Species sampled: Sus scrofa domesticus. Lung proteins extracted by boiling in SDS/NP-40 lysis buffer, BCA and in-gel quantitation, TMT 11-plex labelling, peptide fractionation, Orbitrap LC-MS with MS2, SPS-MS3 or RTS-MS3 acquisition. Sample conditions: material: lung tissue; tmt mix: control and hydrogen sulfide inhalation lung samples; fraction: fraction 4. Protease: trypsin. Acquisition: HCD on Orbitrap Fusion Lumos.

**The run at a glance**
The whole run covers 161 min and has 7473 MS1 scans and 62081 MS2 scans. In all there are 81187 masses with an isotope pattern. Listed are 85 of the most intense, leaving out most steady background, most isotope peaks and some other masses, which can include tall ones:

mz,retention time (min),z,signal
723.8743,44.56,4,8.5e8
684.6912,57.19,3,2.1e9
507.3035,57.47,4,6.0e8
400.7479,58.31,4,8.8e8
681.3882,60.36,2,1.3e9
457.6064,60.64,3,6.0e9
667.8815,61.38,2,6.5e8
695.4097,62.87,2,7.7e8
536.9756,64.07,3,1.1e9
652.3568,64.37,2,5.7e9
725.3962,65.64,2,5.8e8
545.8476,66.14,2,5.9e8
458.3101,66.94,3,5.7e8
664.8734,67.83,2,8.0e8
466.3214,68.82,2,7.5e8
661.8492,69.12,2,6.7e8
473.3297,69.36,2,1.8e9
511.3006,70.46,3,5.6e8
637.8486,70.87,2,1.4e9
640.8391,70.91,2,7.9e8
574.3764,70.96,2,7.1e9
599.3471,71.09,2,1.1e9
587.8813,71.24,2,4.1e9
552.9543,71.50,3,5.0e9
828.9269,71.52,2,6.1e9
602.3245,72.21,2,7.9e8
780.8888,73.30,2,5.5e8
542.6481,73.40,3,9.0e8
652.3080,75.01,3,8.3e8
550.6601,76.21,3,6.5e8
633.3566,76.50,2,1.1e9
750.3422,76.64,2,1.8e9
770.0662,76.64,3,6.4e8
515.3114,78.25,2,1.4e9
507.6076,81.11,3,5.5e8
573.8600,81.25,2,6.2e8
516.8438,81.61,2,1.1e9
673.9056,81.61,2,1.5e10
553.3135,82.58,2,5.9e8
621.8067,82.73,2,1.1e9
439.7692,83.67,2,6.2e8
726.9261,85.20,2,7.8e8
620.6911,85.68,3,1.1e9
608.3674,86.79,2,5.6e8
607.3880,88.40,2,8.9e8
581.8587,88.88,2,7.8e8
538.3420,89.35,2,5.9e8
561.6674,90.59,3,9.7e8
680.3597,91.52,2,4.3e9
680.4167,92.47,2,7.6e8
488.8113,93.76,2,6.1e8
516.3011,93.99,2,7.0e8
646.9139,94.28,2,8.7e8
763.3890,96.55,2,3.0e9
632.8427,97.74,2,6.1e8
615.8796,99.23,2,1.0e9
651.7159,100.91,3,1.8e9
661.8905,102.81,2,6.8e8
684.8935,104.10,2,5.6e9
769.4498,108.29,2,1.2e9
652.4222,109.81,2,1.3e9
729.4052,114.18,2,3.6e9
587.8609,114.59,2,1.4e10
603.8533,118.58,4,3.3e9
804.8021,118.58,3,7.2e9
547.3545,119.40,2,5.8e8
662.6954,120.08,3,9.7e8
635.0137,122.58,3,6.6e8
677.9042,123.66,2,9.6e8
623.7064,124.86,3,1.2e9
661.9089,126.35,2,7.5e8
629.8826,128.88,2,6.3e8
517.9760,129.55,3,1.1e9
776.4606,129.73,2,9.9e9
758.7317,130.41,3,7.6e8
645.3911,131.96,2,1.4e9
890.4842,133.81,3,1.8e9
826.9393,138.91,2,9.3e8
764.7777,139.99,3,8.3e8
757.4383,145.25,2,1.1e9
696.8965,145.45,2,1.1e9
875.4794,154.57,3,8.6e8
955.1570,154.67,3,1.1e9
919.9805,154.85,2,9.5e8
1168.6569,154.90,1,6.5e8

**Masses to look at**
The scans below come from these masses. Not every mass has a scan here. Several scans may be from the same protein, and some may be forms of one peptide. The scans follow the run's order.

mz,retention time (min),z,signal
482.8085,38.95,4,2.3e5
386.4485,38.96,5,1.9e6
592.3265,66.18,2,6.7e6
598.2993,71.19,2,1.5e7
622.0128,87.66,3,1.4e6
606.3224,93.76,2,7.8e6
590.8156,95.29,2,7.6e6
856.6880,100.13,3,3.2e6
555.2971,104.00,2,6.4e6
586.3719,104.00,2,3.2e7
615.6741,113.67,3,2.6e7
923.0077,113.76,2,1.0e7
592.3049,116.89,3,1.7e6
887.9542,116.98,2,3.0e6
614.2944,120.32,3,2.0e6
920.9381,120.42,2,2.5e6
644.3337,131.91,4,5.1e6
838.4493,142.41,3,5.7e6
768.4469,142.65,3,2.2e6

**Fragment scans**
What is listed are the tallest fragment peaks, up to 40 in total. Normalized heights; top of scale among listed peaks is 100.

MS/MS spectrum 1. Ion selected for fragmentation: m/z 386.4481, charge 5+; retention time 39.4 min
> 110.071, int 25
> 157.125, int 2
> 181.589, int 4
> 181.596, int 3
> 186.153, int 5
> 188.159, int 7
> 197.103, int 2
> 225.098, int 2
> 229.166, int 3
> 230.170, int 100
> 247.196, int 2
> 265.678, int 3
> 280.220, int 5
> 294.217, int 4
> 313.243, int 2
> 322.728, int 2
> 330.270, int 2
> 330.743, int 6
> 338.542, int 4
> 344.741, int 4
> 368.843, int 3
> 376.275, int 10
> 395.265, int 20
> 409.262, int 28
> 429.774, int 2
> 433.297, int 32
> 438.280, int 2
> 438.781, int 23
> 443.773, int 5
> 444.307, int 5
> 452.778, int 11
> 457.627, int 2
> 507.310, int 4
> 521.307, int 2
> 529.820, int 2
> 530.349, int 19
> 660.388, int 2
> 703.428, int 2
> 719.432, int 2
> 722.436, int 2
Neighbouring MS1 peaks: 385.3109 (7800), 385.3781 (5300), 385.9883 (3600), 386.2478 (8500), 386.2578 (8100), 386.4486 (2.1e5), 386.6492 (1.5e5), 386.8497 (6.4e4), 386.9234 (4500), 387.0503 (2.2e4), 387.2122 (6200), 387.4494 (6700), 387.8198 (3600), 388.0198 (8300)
Marked peaks:
  110.07 immonium H
  197.10 int(SH-CO)
  225.10 int(SH)
  230.17 cleaved tag
  265.68 y3(2+)
  294.22 b1(2+)
  344.74 b2(2+)
  376.28 y1
  409.26 b3(2+)
  433.30 y2
  443.77 b4-H2O(2+)
  444.31 y4(2+)
  452.78 b4(2+)
  521.31 b5(2+)
  530.35 y3
Possible sequences:
1. [+229.1629]-K[+229.1629]TESHK[+229.1629]PGK[+229.1629] [0.99]

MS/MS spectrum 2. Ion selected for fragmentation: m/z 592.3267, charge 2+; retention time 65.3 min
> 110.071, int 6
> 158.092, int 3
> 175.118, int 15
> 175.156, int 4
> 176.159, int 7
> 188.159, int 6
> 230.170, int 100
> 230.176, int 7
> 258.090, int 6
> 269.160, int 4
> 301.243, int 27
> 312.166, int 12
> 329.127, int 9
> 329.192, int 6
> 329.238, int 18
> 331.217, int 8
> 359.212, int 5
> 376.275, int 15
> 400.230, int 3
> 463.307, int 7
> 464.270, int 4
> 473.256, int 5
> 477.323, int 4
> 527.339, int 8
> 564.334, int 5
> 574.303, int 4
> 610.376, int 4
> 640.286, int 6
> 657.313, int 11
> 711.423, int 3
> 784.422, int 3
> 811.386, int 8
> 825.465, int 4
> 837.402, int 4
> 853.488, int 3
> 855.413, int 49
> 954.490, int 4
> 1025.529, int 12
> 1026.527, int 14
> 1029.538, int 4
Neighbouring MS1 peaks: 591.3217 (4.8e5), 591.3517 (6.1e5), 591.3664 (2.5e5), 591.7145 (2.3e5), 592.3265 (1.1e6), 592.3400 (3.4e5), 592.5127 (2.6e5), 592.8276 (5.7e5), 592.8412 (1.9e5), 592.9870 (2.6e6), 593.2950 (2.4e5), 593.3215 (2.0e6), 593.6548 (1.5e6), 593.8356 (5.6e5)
Marked peaks:
  158.09 y1-NH3
  175.12 y1
  230.17 cleaved tag
  301.24 a1
  312.17 y3-NH3
  329.13 int(PC[+57.0215]A)
  329.19 y3
  329.24 b1
  400.23 y4
  527.34 b3
  640.29 y6-NH3
  657.31 y6
  784.42 b5
  837.40 y8-H2O
  855.41 y8
Possible sequences:
1. [+229.1629]-VPTPC[+57.0215]APGR [0.99]

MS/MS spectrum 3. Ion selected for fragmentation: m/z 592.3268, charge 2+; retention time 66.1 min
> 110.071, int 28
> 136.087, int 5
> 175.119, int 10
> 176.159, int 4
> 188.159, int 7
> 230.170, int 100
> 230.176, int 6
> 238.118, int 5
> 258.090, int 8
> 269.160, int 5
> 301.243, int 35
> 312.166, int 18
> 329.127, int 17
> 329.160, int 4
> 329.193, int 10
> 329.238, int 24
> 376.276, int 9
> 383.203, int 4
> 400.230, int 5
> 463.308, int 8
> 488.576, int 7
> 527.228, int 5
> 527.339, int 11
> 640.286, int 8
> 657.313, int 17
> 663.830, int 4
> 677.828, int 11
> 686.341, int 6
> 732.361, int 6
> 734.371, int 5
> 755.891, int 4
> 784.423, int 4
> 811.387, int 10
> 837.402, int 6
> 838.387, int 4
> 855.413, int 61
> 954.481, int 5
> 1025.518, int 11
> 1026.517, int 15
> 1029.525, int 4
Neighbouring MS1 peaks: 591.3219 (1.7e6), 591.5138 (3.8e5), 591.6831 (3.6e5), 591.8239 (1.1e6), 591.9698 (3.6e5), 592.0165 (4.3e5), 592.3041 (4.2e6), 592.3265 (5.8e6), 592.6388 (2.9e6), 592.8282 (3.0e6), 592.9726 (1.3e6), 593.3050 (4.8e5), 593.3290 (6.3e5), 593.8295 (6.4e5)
The same precursor as scan 2. Recurring here: scan 2's b1, b3, b5, y1, y3, y4, y6 and y8.
Marked peaks:
  175.12 y1
  230.17 cleaved tag
  258.09 int(PC[+57.0215])
  301.24 a1
  312.17 y3-NH3
  329.13 int(PC[+57.0215]A)
  329.16 y6(2+)
  329.19 y3
  329.24 b1
  383.20 y4-NH3
  400.23 y4
  527.23 int(PTPC[+57.0215]A)
  527.34 b3
  640.29 y6-NH3
  657.31 y6
  784.42 b5
  837.40 y8-H2O
  838.39 y8-NH3
  855.41 y8
Possible sequences:
1. [+229.1629]-VPTPC[+57.0215]APGR [0.99]

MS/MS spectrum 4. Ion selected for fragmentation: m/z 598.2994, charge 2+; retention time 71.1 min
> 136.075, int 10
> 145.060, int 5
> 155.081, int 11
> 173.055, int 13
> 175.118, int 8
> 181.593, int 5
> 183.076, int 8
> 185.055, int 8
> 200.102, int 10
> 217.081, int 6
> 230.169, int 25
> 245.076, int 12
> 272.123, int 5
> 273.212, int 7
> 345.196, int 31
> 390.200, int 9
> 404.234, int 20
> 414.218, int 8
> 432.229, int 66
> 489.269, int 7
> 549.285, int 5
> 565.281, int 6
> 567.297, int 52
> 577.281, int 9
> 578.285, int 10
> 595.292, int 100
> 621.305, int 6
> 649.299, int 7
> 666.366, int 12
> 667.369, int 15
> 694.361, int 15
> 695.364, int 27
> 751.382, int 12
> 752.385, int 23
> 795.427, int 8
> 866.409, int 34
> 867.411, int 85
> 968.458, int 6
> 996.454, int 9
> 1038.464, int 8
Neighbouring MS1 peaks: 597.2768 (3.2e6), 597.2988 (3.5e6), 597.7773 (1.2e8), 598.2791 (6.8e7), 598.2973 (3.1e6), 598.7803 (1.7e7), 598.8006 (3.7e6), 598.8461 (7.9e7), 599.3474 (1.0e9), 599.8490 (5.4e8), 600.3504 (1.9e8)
Marked peaks:
  175.12 y1
  230.17 cleaved tag
  390.20 b1
  489.27 b2
  621.31 a3
  649.30 b3
Possible sequences:
1. [+229.1629]-C[+57.0215]VC[+57.0215]PAGFR [0.90]

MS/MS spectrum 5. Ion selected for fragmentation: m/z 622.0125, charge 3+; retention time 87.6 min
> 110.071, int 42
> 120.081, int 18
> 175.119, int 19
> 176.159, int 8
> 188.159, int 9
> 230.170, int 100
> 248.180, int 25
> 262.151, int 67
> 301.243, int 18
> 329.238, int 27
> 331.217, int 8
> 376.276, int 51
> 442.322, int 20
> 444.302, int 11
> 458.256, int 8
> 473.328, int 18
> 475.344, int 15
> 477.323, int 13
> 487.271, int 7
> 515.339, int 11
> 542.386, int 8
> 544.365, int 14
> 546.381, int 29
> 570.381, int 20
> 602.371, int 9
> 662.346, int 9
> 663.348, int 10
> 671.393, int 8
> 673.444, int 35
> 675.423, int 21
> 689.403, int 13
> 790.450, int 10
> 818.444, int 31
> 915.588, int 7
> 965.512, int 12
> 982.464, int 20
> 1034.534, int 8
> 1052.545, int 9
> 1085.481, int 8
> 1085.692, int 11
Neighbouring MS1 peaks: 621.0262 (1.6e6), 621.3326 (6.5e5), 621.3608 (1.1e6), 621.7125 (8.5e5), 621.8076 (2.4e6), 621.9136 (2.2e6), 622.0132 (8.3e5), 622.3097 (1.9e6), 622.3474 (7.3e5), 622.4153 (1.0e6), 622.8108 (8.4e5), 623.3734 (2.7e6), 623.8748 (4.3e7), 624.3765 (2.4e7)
Marked peaks:
  110.07 immonium H
  120.08 immonium F
  230.17 cleaved tag
  331.22 b1
  376.28 y1
  444.30 b2
  475.34 y2
  515.34 b3
  546.38 y3
  602.37 b4
  671.39 b5-H2O
  675.42 y4
  689.40 b5
  790.45 a6
  818.44 b6
  965.51 b7
  1034.53 b8-H2O
  1052.55 b8
Possible sequences:
1. [+229.1629]-TLASSEFSHEAVK[+229.1629] [0.99]

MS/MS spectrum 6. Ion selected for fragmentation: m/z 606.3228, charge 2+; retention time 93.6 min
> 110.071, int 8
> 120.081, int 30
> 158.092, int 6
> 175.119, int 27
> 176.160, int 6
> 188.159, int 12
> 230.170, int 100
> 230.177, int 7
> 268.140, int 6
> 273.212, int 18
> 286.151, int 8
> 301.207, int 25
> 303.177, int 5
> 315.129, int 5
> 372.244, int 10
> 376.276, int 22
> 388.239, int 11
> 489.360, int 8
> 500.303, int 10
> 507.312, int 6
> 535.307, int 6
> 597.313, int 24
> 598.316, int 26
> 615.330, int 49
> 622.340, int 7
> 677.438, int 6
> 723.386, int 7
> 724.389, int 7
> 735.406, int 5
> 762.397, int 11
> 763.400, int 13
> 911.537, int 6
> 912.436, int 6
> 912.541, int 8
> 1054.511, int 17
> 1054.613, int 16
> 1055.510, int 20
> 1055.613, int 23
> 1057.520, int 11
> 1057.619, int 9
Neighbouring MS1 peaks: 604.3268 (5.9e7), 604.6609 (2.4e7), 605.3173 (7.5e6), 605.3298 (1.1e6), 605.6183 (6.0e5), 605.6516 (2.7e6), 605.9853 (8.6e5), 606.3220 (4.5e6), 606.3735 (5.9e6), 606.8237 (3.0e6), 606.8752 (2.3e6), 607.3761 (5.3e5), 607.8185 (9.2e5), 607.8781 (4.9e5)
Marked peaks:
  120.08 immonium F
  158.09 y1-NH3
  175.12 y1
  230.17 cleaved tag
  273.21 a1
  286.15 y2-NH3
  301.21 b1
  303.18 y2
  315.13 int(AQD)
  372.24 b2
  500.30 b3
  597.31 y4
  615.33 b4
  762.40 b5
Possible sequences:
1. [+229.1629]-AAQDFFQR [0.99]

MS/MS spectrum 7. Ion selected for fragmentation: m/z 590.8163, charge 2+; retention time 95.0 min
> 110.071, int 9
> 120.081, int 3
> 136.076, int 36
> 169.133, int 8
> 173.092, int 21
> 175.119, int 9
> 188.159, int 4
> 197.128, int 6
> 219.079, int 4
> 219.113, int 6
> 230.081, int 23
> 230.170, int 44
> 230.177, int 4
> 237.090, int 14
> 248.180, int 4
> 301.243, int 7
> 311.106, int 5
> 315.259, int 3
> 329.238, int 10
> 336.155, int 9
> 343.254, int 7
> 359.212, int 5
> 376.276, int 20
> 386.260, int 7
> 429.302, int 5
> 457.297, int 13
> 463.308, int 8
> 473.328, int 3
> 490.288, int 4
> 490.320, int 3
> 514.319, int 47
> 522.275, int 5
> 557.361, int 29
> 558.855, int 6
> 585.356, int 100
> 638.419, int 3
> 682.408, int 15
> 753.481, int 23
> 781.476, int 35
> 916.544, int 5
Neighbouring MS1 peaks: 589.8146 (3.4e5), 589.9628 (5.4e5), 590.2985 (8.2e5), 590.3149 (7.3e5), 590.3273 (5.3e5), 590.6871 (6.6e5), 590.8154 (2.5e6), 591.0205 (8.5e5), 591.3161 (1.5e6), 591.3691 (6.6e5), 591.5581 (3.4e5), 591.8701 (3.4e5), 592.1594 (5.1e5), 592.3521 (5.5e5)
Marked peaks:
  136.08 immonium Y
  169.13 int(PV-CO)
  173.09 y2-CH4SO
  197.13 int(PV)
  219.08 y2-H2O
  230.17 cleaved tag
  237.09 y2
  301.24 a1
  311.11 int(YM[+15.9949])
  329.24 b1
  336.16 y3-CH4SO
  386.26 b2
  429.30 a3
  457.30 b3
  514.32 b4
  557.36 a5
  585.36 b5
  682.41 b6
  753.48 a7
  781.48 b7
Possible sequences:
1. [+229.1629]-VGAGAPVYM[+15.9949]A [0.99]

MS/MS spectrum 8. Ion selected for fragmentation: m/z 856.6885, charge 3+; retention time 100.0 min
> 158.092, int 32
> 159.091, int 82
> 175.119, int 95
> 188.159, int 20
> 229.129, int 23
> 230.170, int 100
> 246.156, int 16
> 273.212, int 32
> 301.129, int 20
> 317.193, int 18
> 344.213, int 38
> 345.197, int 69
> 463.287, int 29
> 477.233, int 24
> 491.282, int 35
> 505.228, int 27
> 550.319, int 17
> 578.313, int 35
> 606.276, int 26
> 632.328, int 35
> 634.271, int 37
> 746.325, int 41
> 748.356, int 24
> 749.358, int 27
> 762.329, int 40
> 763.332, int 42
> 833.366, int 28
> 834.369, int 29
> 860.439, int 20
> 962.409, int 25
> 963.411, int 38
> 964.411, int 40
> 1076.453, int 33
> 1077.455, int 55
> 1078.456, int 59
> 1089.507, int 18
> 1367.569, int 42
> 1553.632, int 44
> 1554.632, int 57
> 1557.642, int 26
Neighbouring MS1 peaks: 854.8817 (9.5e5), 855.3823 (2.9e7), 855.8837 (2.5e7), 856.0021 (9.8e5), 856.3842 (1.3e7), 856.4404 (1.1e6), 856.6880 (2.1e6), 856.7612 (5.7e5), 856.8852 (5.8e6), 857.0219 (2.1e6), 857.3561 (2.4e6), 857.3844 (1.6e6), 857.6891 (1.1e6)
Marked peaks:
  158.09 y1-NH3
  175.12 y1
  230.17 cleaved tag
  632.33 b3
  746.33 y7
  860.44 b5
  1089.51 b7
Possible sequences:
1. [+229.1629]-LEC[+57.0215]IDNDEC[+57.0215]ADEEPAC[+57.0215]EGGR [0.90]
Probably mixed in: [+229.1629]-DC[+57.0215]EQAENWMAAR (2+, m/z 855.38): y2 246.16, y3 317.19, b2 505.23, b3 634.27, y6 748.36, b4 762.33, b5 833.37, b6 962.41, b7 1076.45

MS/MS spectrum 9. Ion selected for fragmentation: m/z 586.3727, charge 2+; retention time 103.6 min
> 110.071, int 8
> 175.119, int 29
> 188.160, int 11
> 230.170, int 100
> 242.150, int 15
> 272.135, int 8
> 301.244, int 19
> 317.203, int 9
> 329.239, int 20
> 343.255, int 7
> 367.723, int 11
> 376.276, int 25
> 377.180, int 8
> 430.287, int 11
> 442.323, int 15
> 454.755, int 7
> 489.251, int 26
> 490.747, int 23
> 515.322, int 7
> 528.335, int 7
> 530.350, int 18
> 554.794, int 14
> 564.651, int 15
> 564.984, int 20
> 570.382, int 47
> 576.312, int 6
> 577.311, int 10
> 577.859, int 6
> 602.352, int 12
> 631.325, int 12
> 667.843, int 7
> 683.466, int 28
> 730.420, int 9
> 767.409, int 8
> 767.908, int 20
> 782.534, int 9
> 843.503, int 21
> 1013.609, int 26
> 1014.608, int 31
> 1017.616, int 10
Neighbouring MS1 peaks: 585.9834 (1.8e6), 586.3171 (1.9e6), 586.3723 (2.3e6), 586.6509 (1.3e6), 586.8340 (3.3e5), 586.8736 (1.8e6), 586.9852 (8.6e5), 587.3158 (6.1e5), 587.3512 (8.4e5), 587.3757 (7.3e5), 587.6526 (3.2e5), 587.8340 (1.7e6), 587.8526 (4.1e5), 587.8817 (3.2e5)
Marked peaks:
  175.12 y1
  230.17 cleaved tag
  272.14 y2-NH3
  301.24 a1
  329.24 b1
  442.32 b2
  570.38 b3
  577.86 p-NH3(2+)
  683.47 b4
  730.42 y6
  782.53 b5
  843.50 y7
Possible sequences:
1. [+229.1629]-VLQIVTNR [0.99]

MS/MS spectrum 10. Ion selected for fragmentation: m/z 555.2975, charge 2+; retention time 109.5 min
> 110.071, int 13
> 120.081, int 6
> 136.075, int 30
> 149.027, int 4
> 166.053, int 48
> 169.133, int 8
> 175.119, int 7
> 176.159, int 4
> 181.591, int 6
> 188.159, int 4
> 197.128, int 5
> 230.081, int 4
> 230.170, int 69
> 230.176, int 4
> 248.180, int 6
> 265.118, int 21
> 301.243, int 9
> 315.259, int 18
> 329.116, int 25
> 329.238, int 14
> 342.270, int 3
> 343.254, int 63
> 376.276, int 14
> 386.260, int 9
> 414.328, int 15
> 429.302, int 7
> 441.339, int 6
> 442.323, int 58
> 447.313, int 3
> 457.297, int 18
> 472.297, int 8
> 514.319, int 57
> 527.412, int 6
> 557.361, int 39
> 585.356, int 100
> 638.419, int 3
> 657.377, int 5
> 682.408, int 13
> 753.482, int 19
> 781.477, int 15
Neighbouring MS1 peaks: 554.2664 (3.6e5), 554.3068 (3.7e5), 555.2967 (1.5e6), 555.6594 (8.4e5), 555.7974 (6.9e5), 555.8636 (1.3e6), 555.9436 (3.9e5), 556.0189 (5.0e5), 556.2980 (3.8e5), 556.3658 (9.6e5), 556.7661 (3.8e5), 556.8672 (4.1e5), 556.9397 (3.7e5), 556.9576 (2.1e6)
Relative to scan 7, this peptide measures about 71.04 Da lighter. Recurring here: that scan's b1, b2, b3, b4, b5, b6 and b7. Shifted by that mass: that scan's y2 to 166.05 (y1 here).
Marked peaks:
  136.08 immonium Y
  166.05 y1
  169.13 int(PV-CO)
  197.13 int(PV)
  230.17 cleaved tag
  265.12 y2-CH4SO
  301.24 a1
  329.12 y2
  329.24 b1
  386.26 b2
  429.30 a3
  457.30 b3
  514.32 b4
  557.36 a5
  585.36 b5
  682.41 b6
  753.48 a7
  781.48 b7
Possible sequences:
1. [+229.1629]-VGAGAPVYM[+15.9949] [0.99]

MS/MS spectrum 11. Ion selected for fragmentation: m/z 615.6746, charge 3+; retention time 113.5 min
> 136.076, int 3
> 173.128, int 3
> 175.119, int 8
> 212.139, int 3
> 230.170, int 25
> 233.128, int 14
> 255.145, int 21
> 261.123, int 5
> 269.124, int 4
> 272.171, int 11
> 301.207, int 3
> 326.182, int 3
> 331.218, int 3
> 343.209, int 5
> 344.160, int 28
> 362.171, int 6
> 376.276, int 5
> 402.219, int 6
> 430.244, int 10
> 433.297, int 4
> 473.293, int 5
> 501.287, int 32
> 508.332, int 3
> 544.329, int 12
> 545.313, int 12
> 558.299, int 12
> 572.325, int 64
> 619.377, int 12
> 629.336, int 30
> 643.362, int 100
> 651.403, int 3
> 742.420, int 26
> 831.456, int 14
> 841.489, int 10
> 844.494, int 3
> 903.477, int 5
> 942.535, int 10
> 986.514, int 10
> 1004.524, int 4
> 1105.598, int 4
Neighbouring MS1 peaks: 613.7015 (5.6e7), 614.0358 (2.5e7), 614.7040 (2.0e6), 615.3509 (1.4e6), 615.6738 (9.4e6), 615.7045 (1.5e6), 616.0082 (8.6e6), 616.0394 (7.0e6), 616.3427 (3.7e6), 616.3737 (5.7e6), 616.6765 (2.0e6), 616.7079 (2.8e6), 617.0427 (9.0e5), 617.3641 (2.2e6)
Marked peaks:
  136.08 immonium Y
  175.12 y1
  230.17 cleaved tag
  233.13 int(PY-CO)
  255.15 y2-NH3
  261.12 int(PY)
  272.17 y2
  301.21 b1
  326.18 y3-NH3
  343.21 y3
  344.16 int(PYT-H2O)
  362.17 int(PYT)
  473.29 a3
  501.29 b3
  544.33 a4
  558.30 y5
  572.33 b4
  629.34 y6
  643.36 b5
  742.42 y7
  841.49 y8
  903.48 b7
  942.54 y9
  986.51 b8-H2O
  1004.52 b8
  1105.60 y10
Possible sequences:
1. [+229.1629]-AEAAAPYTVLAQSAPR [0.99]

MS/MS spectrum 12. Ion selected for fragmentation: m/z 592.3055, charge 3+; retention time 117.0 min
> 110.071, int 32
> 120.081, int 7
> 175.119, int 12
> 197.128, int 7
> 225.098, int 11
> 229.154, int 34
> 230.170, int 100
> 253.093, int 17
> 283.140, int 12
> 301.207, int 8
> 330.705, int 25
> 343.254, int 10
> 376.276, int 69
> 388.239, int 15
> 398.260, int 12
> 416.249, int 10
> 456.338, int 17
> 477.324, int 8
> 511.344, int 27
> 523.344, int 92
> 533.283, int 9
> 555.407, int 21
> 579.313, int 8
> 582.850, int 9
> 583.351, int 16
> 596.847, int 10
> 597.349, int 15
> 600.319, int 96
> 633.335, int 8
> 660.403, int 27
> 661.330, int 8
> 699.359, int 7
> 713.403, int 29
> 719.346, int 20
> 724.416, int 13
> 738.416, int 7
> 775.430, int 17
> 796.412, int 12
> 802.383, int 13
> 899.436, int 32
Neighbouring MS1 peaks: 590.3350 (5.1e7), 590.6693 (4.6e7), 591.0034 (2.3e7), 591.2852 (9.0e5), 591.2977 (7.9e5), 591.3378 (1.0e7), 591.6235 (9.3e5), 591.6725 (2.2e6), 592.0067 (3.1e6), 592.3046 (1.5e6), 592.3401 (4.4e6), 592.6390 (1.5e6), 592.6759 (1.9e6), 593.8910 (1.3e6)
Marked peaks:
  175.12 y1
  230.17 cleaved tag
  301.21 b1
  388.24 b2
  533.28 y4
  600.32 b4
  713.40 b5
  719.35 y6
  802.38 y7-CH4SO
  899.44 y8-CH4SO
Possible sequences:
1. [+229.1629]-ASPDLVPM[+15.9949]GEWTAR [0.99]

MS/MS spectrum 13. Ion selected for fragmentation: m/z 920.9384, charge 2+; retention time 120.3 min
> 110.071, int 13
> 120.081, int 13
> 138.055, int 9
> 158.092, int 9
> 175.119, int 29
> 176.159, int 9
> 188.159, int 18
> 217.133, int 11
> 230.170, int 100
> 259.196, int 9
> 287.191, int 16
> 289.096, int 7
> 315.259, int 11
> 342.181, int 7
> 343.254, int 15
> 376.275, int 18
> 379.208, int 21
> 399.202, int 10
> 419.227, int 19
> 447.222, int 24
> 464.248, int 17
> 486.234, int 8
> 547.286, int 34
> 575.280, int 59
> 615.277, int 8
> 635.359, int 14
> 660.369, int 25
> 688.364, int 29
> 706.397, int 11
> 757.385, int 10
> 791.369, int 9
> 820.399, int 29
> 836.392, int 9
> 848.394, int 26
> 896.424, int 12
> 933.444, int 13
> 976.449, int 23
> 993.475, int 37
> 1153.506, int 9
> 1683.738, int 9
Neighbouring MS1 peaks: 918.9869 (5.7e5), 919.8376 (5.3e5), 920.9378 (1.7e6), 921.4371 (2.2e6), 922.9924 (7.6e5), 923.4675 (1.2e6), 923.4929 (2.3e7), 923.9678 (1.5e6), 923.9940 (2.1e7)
Marked peaks:
  120.08 immonium F
  158.09 y1-NH3
  175.12 y1
  230.17 cleaved tag
  259.20 a1
  287.19 b1
  289.10 int(C[+57.0215]Q)
  342.18 int(PPF)
  379.21 y3
  399.20 int(PPFG)
  419.23 a2
  447.22 b2
  486.23 int(PPFGS)
  547.29 a3
  575.28 b3
  615.28 int(PPFGSE)
  660.37 a4
  688.36 b4
  820.40 a5
  848.39 b5
  896.42 y8
  976.45 y9-NH3
  993.48 y9
  1153.51 y10
Possible sequences:
1. [+229.1629]-GC[+57.0215]QLC[+57.0215]PPFGSEGFR [0.99]

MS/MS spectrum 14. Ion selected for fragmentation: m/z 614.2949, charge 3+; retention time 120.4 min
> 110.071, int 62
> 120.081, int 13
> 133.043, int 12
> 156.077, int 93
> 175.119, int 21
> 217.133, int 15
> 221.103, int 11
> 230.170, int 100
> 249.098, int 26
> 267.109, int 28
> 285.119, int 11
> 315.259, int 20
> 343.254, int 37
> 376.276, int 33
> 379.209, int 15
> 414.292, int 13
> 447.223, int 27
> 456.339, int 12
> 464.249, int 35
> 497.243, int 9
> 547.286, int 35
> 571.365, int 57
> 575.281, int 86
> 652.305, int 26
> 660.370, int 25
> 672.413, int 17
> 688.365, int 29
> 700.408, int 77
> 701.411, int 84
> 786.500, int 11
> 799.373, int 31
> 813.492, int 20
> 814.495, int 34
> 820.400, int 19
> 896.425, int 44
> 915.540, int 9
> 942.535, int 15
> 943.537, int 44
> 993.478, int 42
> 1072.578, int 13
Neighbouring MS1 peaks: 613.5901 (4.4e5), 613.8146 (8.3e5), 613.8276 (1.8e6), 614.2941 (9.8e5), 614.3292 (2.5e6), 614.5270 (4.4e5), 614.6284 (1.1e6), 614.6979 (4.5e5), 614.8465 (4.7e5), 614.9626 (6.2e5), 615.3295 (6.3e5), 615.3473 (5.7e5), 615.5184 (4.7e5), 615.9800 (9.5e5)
Same neutral mass as scan 13, at another charge and at about the same time. Recurring here: that scan's b2, b3, b4, y1, y3, y8 and y9.
Marked peaks:
  120.08 immonium F
  133.04 immonium C(cam)
  175.12 y1
  230.17 cleaved tag
  379.21 y3
  447.22 b2
  497.24 y9(2+)
  547.29 a3
  575.28 b3
  652.31 y6
  660.37 a4
  688.37 b4
  799.37 y7
  896.43 y8
  993.48 y9
Possible sequences:
1. [+229.1629]-GC[+57.0215]QLC[+57.0215]PPFGSEGFR [0.99]

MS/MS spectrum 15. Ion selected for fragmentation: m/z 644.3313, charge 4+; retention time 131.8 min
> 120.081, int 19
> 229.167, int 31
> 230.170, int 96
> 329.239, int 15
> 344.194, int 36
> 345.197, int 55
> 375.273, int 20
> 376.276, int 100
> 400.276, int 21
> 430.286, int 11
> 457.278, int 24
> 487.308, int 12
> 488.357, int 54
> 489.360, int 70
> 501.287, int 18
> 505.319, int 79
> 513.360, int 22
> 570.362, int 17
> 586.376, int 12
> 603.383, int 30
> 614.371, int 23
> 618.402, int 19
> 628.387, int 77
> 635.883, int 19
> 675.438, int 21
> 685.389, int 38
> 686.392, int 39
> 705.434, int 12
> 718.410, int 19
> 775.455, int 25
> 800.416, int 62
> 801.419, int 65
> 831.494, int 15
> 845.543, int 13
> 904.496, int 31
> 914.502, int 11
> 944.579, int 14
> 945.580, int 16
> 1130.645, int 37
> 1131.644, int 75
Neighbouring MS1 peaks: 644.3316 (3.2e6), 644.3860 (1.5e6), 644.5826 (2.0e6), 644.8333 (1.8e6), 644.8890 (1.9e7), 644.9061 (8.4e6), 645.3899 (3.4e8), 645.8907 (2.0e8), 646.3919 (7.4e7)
Marked peaks:
  120.08 immonium F
  230.17 cleaved tag
  329.24 b1
  376.28 y1
  400.28 b2
  487.31 y2-H2O
  505.32 y2
  513.36 b3
  618.40 y3
  628.39 b4
  705.43 y4
  775.46 b5
  904.50 b6
Possible sequences:
1. [+229.1629]-VALDFENEM[+15.9949]ATAASSSSLEK[+229.1629] [0.99]

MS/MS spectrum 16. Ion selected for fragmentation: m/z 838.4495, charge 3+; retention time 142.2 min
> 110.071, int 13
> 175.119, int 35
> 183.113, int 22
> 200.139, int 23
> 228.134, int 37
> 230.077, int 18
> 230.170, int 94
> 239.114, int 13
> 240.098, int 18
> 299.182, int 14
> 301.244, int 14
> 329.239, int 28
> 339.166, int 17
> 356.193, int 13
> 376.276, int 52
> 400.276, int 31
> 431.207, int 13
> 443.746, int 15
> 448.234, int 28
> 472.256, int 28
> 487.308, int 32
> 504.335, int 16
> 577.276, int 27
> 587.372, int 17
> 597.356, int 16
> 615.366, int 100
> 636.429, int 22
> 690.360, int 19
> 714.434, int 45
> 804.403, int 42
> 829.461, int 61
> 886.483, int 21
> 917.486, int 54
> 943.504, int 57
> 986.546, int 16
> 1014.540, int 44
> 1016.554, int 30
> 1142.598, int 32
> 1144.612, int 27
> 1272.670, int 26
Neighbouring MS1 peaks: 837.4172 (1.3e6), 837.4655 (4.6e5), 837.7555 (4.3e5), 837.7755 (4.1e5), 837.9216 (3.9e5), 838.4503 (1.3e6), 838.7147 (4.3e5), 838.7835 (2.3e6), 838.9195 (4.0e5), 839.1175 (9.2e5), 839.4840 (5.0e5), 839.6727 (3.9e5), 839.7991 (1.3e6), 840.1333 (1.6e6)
Marked peaks:
  175.12 y1
  200.14 int(QV-CO)
  228.13 int(QV)
  230.08 int(DGG)
  230.17 cleaved tag
  301.24 a1
  329.24 b1
  356.19 int(QVQ)
  400.28 b2
  431.21 y3-NH3
  448.23 y3
  487.31 b3
  577.28 y4
  587.37 a4
  597.36 b4-H2O
  615.37 b4
  690.36 y5
  714.43 b5
  804.40 y6
  829.46 b6
  886.48 b7
  917.49 y7
  943.50 b8
  986.55 a9
  1014.54 b9
  1016.55 y8
  1142.60 b10
  1144.61 y9
  1272.67 y10
Possible sequences:
1. [+229.1629]-VASQVDGGAQVQQVLNIEC[+57.0215]LR [0.99]

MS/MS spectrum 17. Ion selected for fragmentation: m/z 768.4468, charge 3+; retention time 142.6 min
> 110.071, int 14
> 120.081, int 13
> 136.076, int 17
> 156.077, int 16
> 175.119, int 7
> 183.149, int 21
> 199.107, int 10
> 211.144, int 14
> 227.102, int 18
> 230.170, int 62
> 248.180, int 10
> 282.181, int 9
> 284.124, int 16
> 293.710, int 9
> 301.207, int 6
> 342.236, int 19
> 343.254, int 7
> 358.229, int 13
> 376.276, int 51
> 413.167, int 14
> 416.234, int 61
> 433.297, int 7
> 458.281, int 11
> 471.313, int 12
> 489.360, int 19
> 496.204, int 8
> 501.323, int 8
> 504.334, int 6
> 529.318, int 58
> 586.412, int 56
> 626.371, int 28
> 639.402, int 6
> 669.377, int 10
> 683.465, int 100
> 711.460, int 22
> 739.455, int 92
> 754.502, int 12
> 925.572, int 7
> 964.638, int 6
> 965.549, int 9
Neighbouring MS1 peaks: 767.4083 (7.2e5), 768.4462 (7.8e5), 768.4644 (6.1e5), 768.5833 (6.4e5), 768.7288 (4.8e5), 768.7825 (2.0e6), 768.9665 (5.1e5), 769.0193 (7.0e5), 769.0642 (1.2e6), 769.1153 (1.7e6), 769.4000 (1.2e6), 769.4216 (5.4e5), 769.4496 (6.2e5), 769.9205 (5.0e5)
Marked peaks:
  183.15 int(IP-CO)
  199.11 int(PE-CO)
  211.14 int(IP)
  227.10 int(PE)
  230.17 cleaved tag
  282.18 int(PLA)
  284.12 int(PEG)
  293.71 y3(2+)
  301.21 b1
  342.24 y4(2+)
  376.28 y1
  413.17 int(PEGE)
  416.23 b2
  489.36 y2
  501.32 a3
  529.32 b3
  586.41 y3
  626.37 b4
  683.47 y4
  711.46 a5
  739.46 b5
  754.50 y5
  964.64 y7
  965.55 b7
Possible sequences:
1. [+229.1629]-ADIPLPEGETSPLAPPLK[+229.1629] [0.99]

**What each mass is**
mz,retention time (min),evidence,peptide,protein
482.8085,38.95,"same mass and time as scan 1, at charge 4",[+229.1629]-K[+229.1629]TESHK[+229.1629]PGK[+229.1629],Histone H2A (A0A8D0T2A3)
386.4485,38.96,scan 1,[+229.1629]-K[+229.1629]TESHK[+229.1629]PGK[+229.1629],Histone H2A (A0A8D0T2A3)
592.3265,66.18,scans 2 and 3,[+229.1629]-VPTPC[+57.0215]APGR,Latent-transforming growth factor beta-binding protein 4 (A0A480IJJ4)
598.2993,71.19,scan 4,[+229.1629]-C[+57.0215]VC[+57.0215]PAGFR,Latent-transforming growth factor beta-binding protein 4 (A0A480IJJ4)
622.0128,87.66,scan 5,[+229.1629]-TLASSEFSHEAVK[+229.1629],AP2A1
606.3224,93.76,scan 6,[+229.1629]-AAQDFFQR,AP2A1
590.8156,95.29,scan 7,[+229.1629]-VGAGAPVYM[+15.9949]A,Histone H2A (A0A8D0T2A3)
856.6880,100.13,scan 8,[+229.1629]-LEC[+57.0215]IDNDEC[+57.0215]ADEEPAC[+57.0215]EGGR,Latent-transforming growth factor beta-binding protein 4 (A0A480IJJ4)
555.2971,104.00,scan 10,[+229.1629]-VGAGAPVYM[+15.9949],Histone H2A (A0A8D0T2A3)
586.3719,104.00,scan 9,[+229.1629]-VLQIVTNR,AP2A1
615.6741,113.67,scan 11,[+229.1629]-AEAAAPYTVLAQSAPR,Latent-transforming growth factor beta-binding protein 4 (A0A480IJJ4)
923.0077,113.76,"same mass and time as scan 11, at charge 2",[+229.1629]-AEAAAPYTVLAQSAPR,Latent-transforming growth factor beta-binding protein 4 (A0A480IJJ4)
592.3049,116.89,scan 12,[+229.1629]-ASPDLVPM[+15.9949]GEWTAR,AP2A1
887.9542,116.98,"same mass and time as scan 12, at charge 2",[+229.1629]-ASPDLVPM[+15.9949]GEWTAR,AP2A1
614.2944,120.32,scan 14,[+229.1629]-GC[+57.0215]QLC[+57.0215]PPFGSEGFR,Latent-transforming growth factor beta-binding protein 4 (A0A480IJJ4)
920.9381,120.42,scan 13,[+229.1629]-GC[+57.0215]QLC[+57.0215]PPFGSEGFR,Latent-transforming growth factor beta-binding protein 4 (A0A480IJJ4)
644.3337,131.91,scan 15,[+229.1629]-VALDFENEM[+15.9949]ATAASSSSLEK[+229.1629],ACTA1
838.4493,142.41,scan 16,[+229.1629]-VASQVDGGAQVQQVLNIEC[+57.0215]LR,AP2A1
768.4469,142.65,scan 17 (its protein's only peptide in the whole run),[+229.1629]-ADIPLPEGETSPLAPPLK[+229.1629],ATP6V0A2 (rests on one peptide)

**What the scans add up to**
- Scans 1, 7 and 10: 3 peptides of Histone H2A (A0A8D0T2A3). These scans cover residues 44-53 and 120-128 of its 130 residues.
- Scans 2, 3, 4, 8, 11, 13 and 14: 5 peptides of Latent-transforming growth factor beta-binding protein 4 (A0A480IJJ4). These scans cover residues 261-276, 443-456, 602-610, 704-711 and 1299-1318 of its 1631 residues.
- Scans 5, 6, 9, 12 and 16: 5 peptides of AP-2 complex subunit alpha (AP2A1, A0A4X1VX70). These scans cover residues 244-257, 421-433, 531-538, 887-907 and 946-953 of its 1052 residues.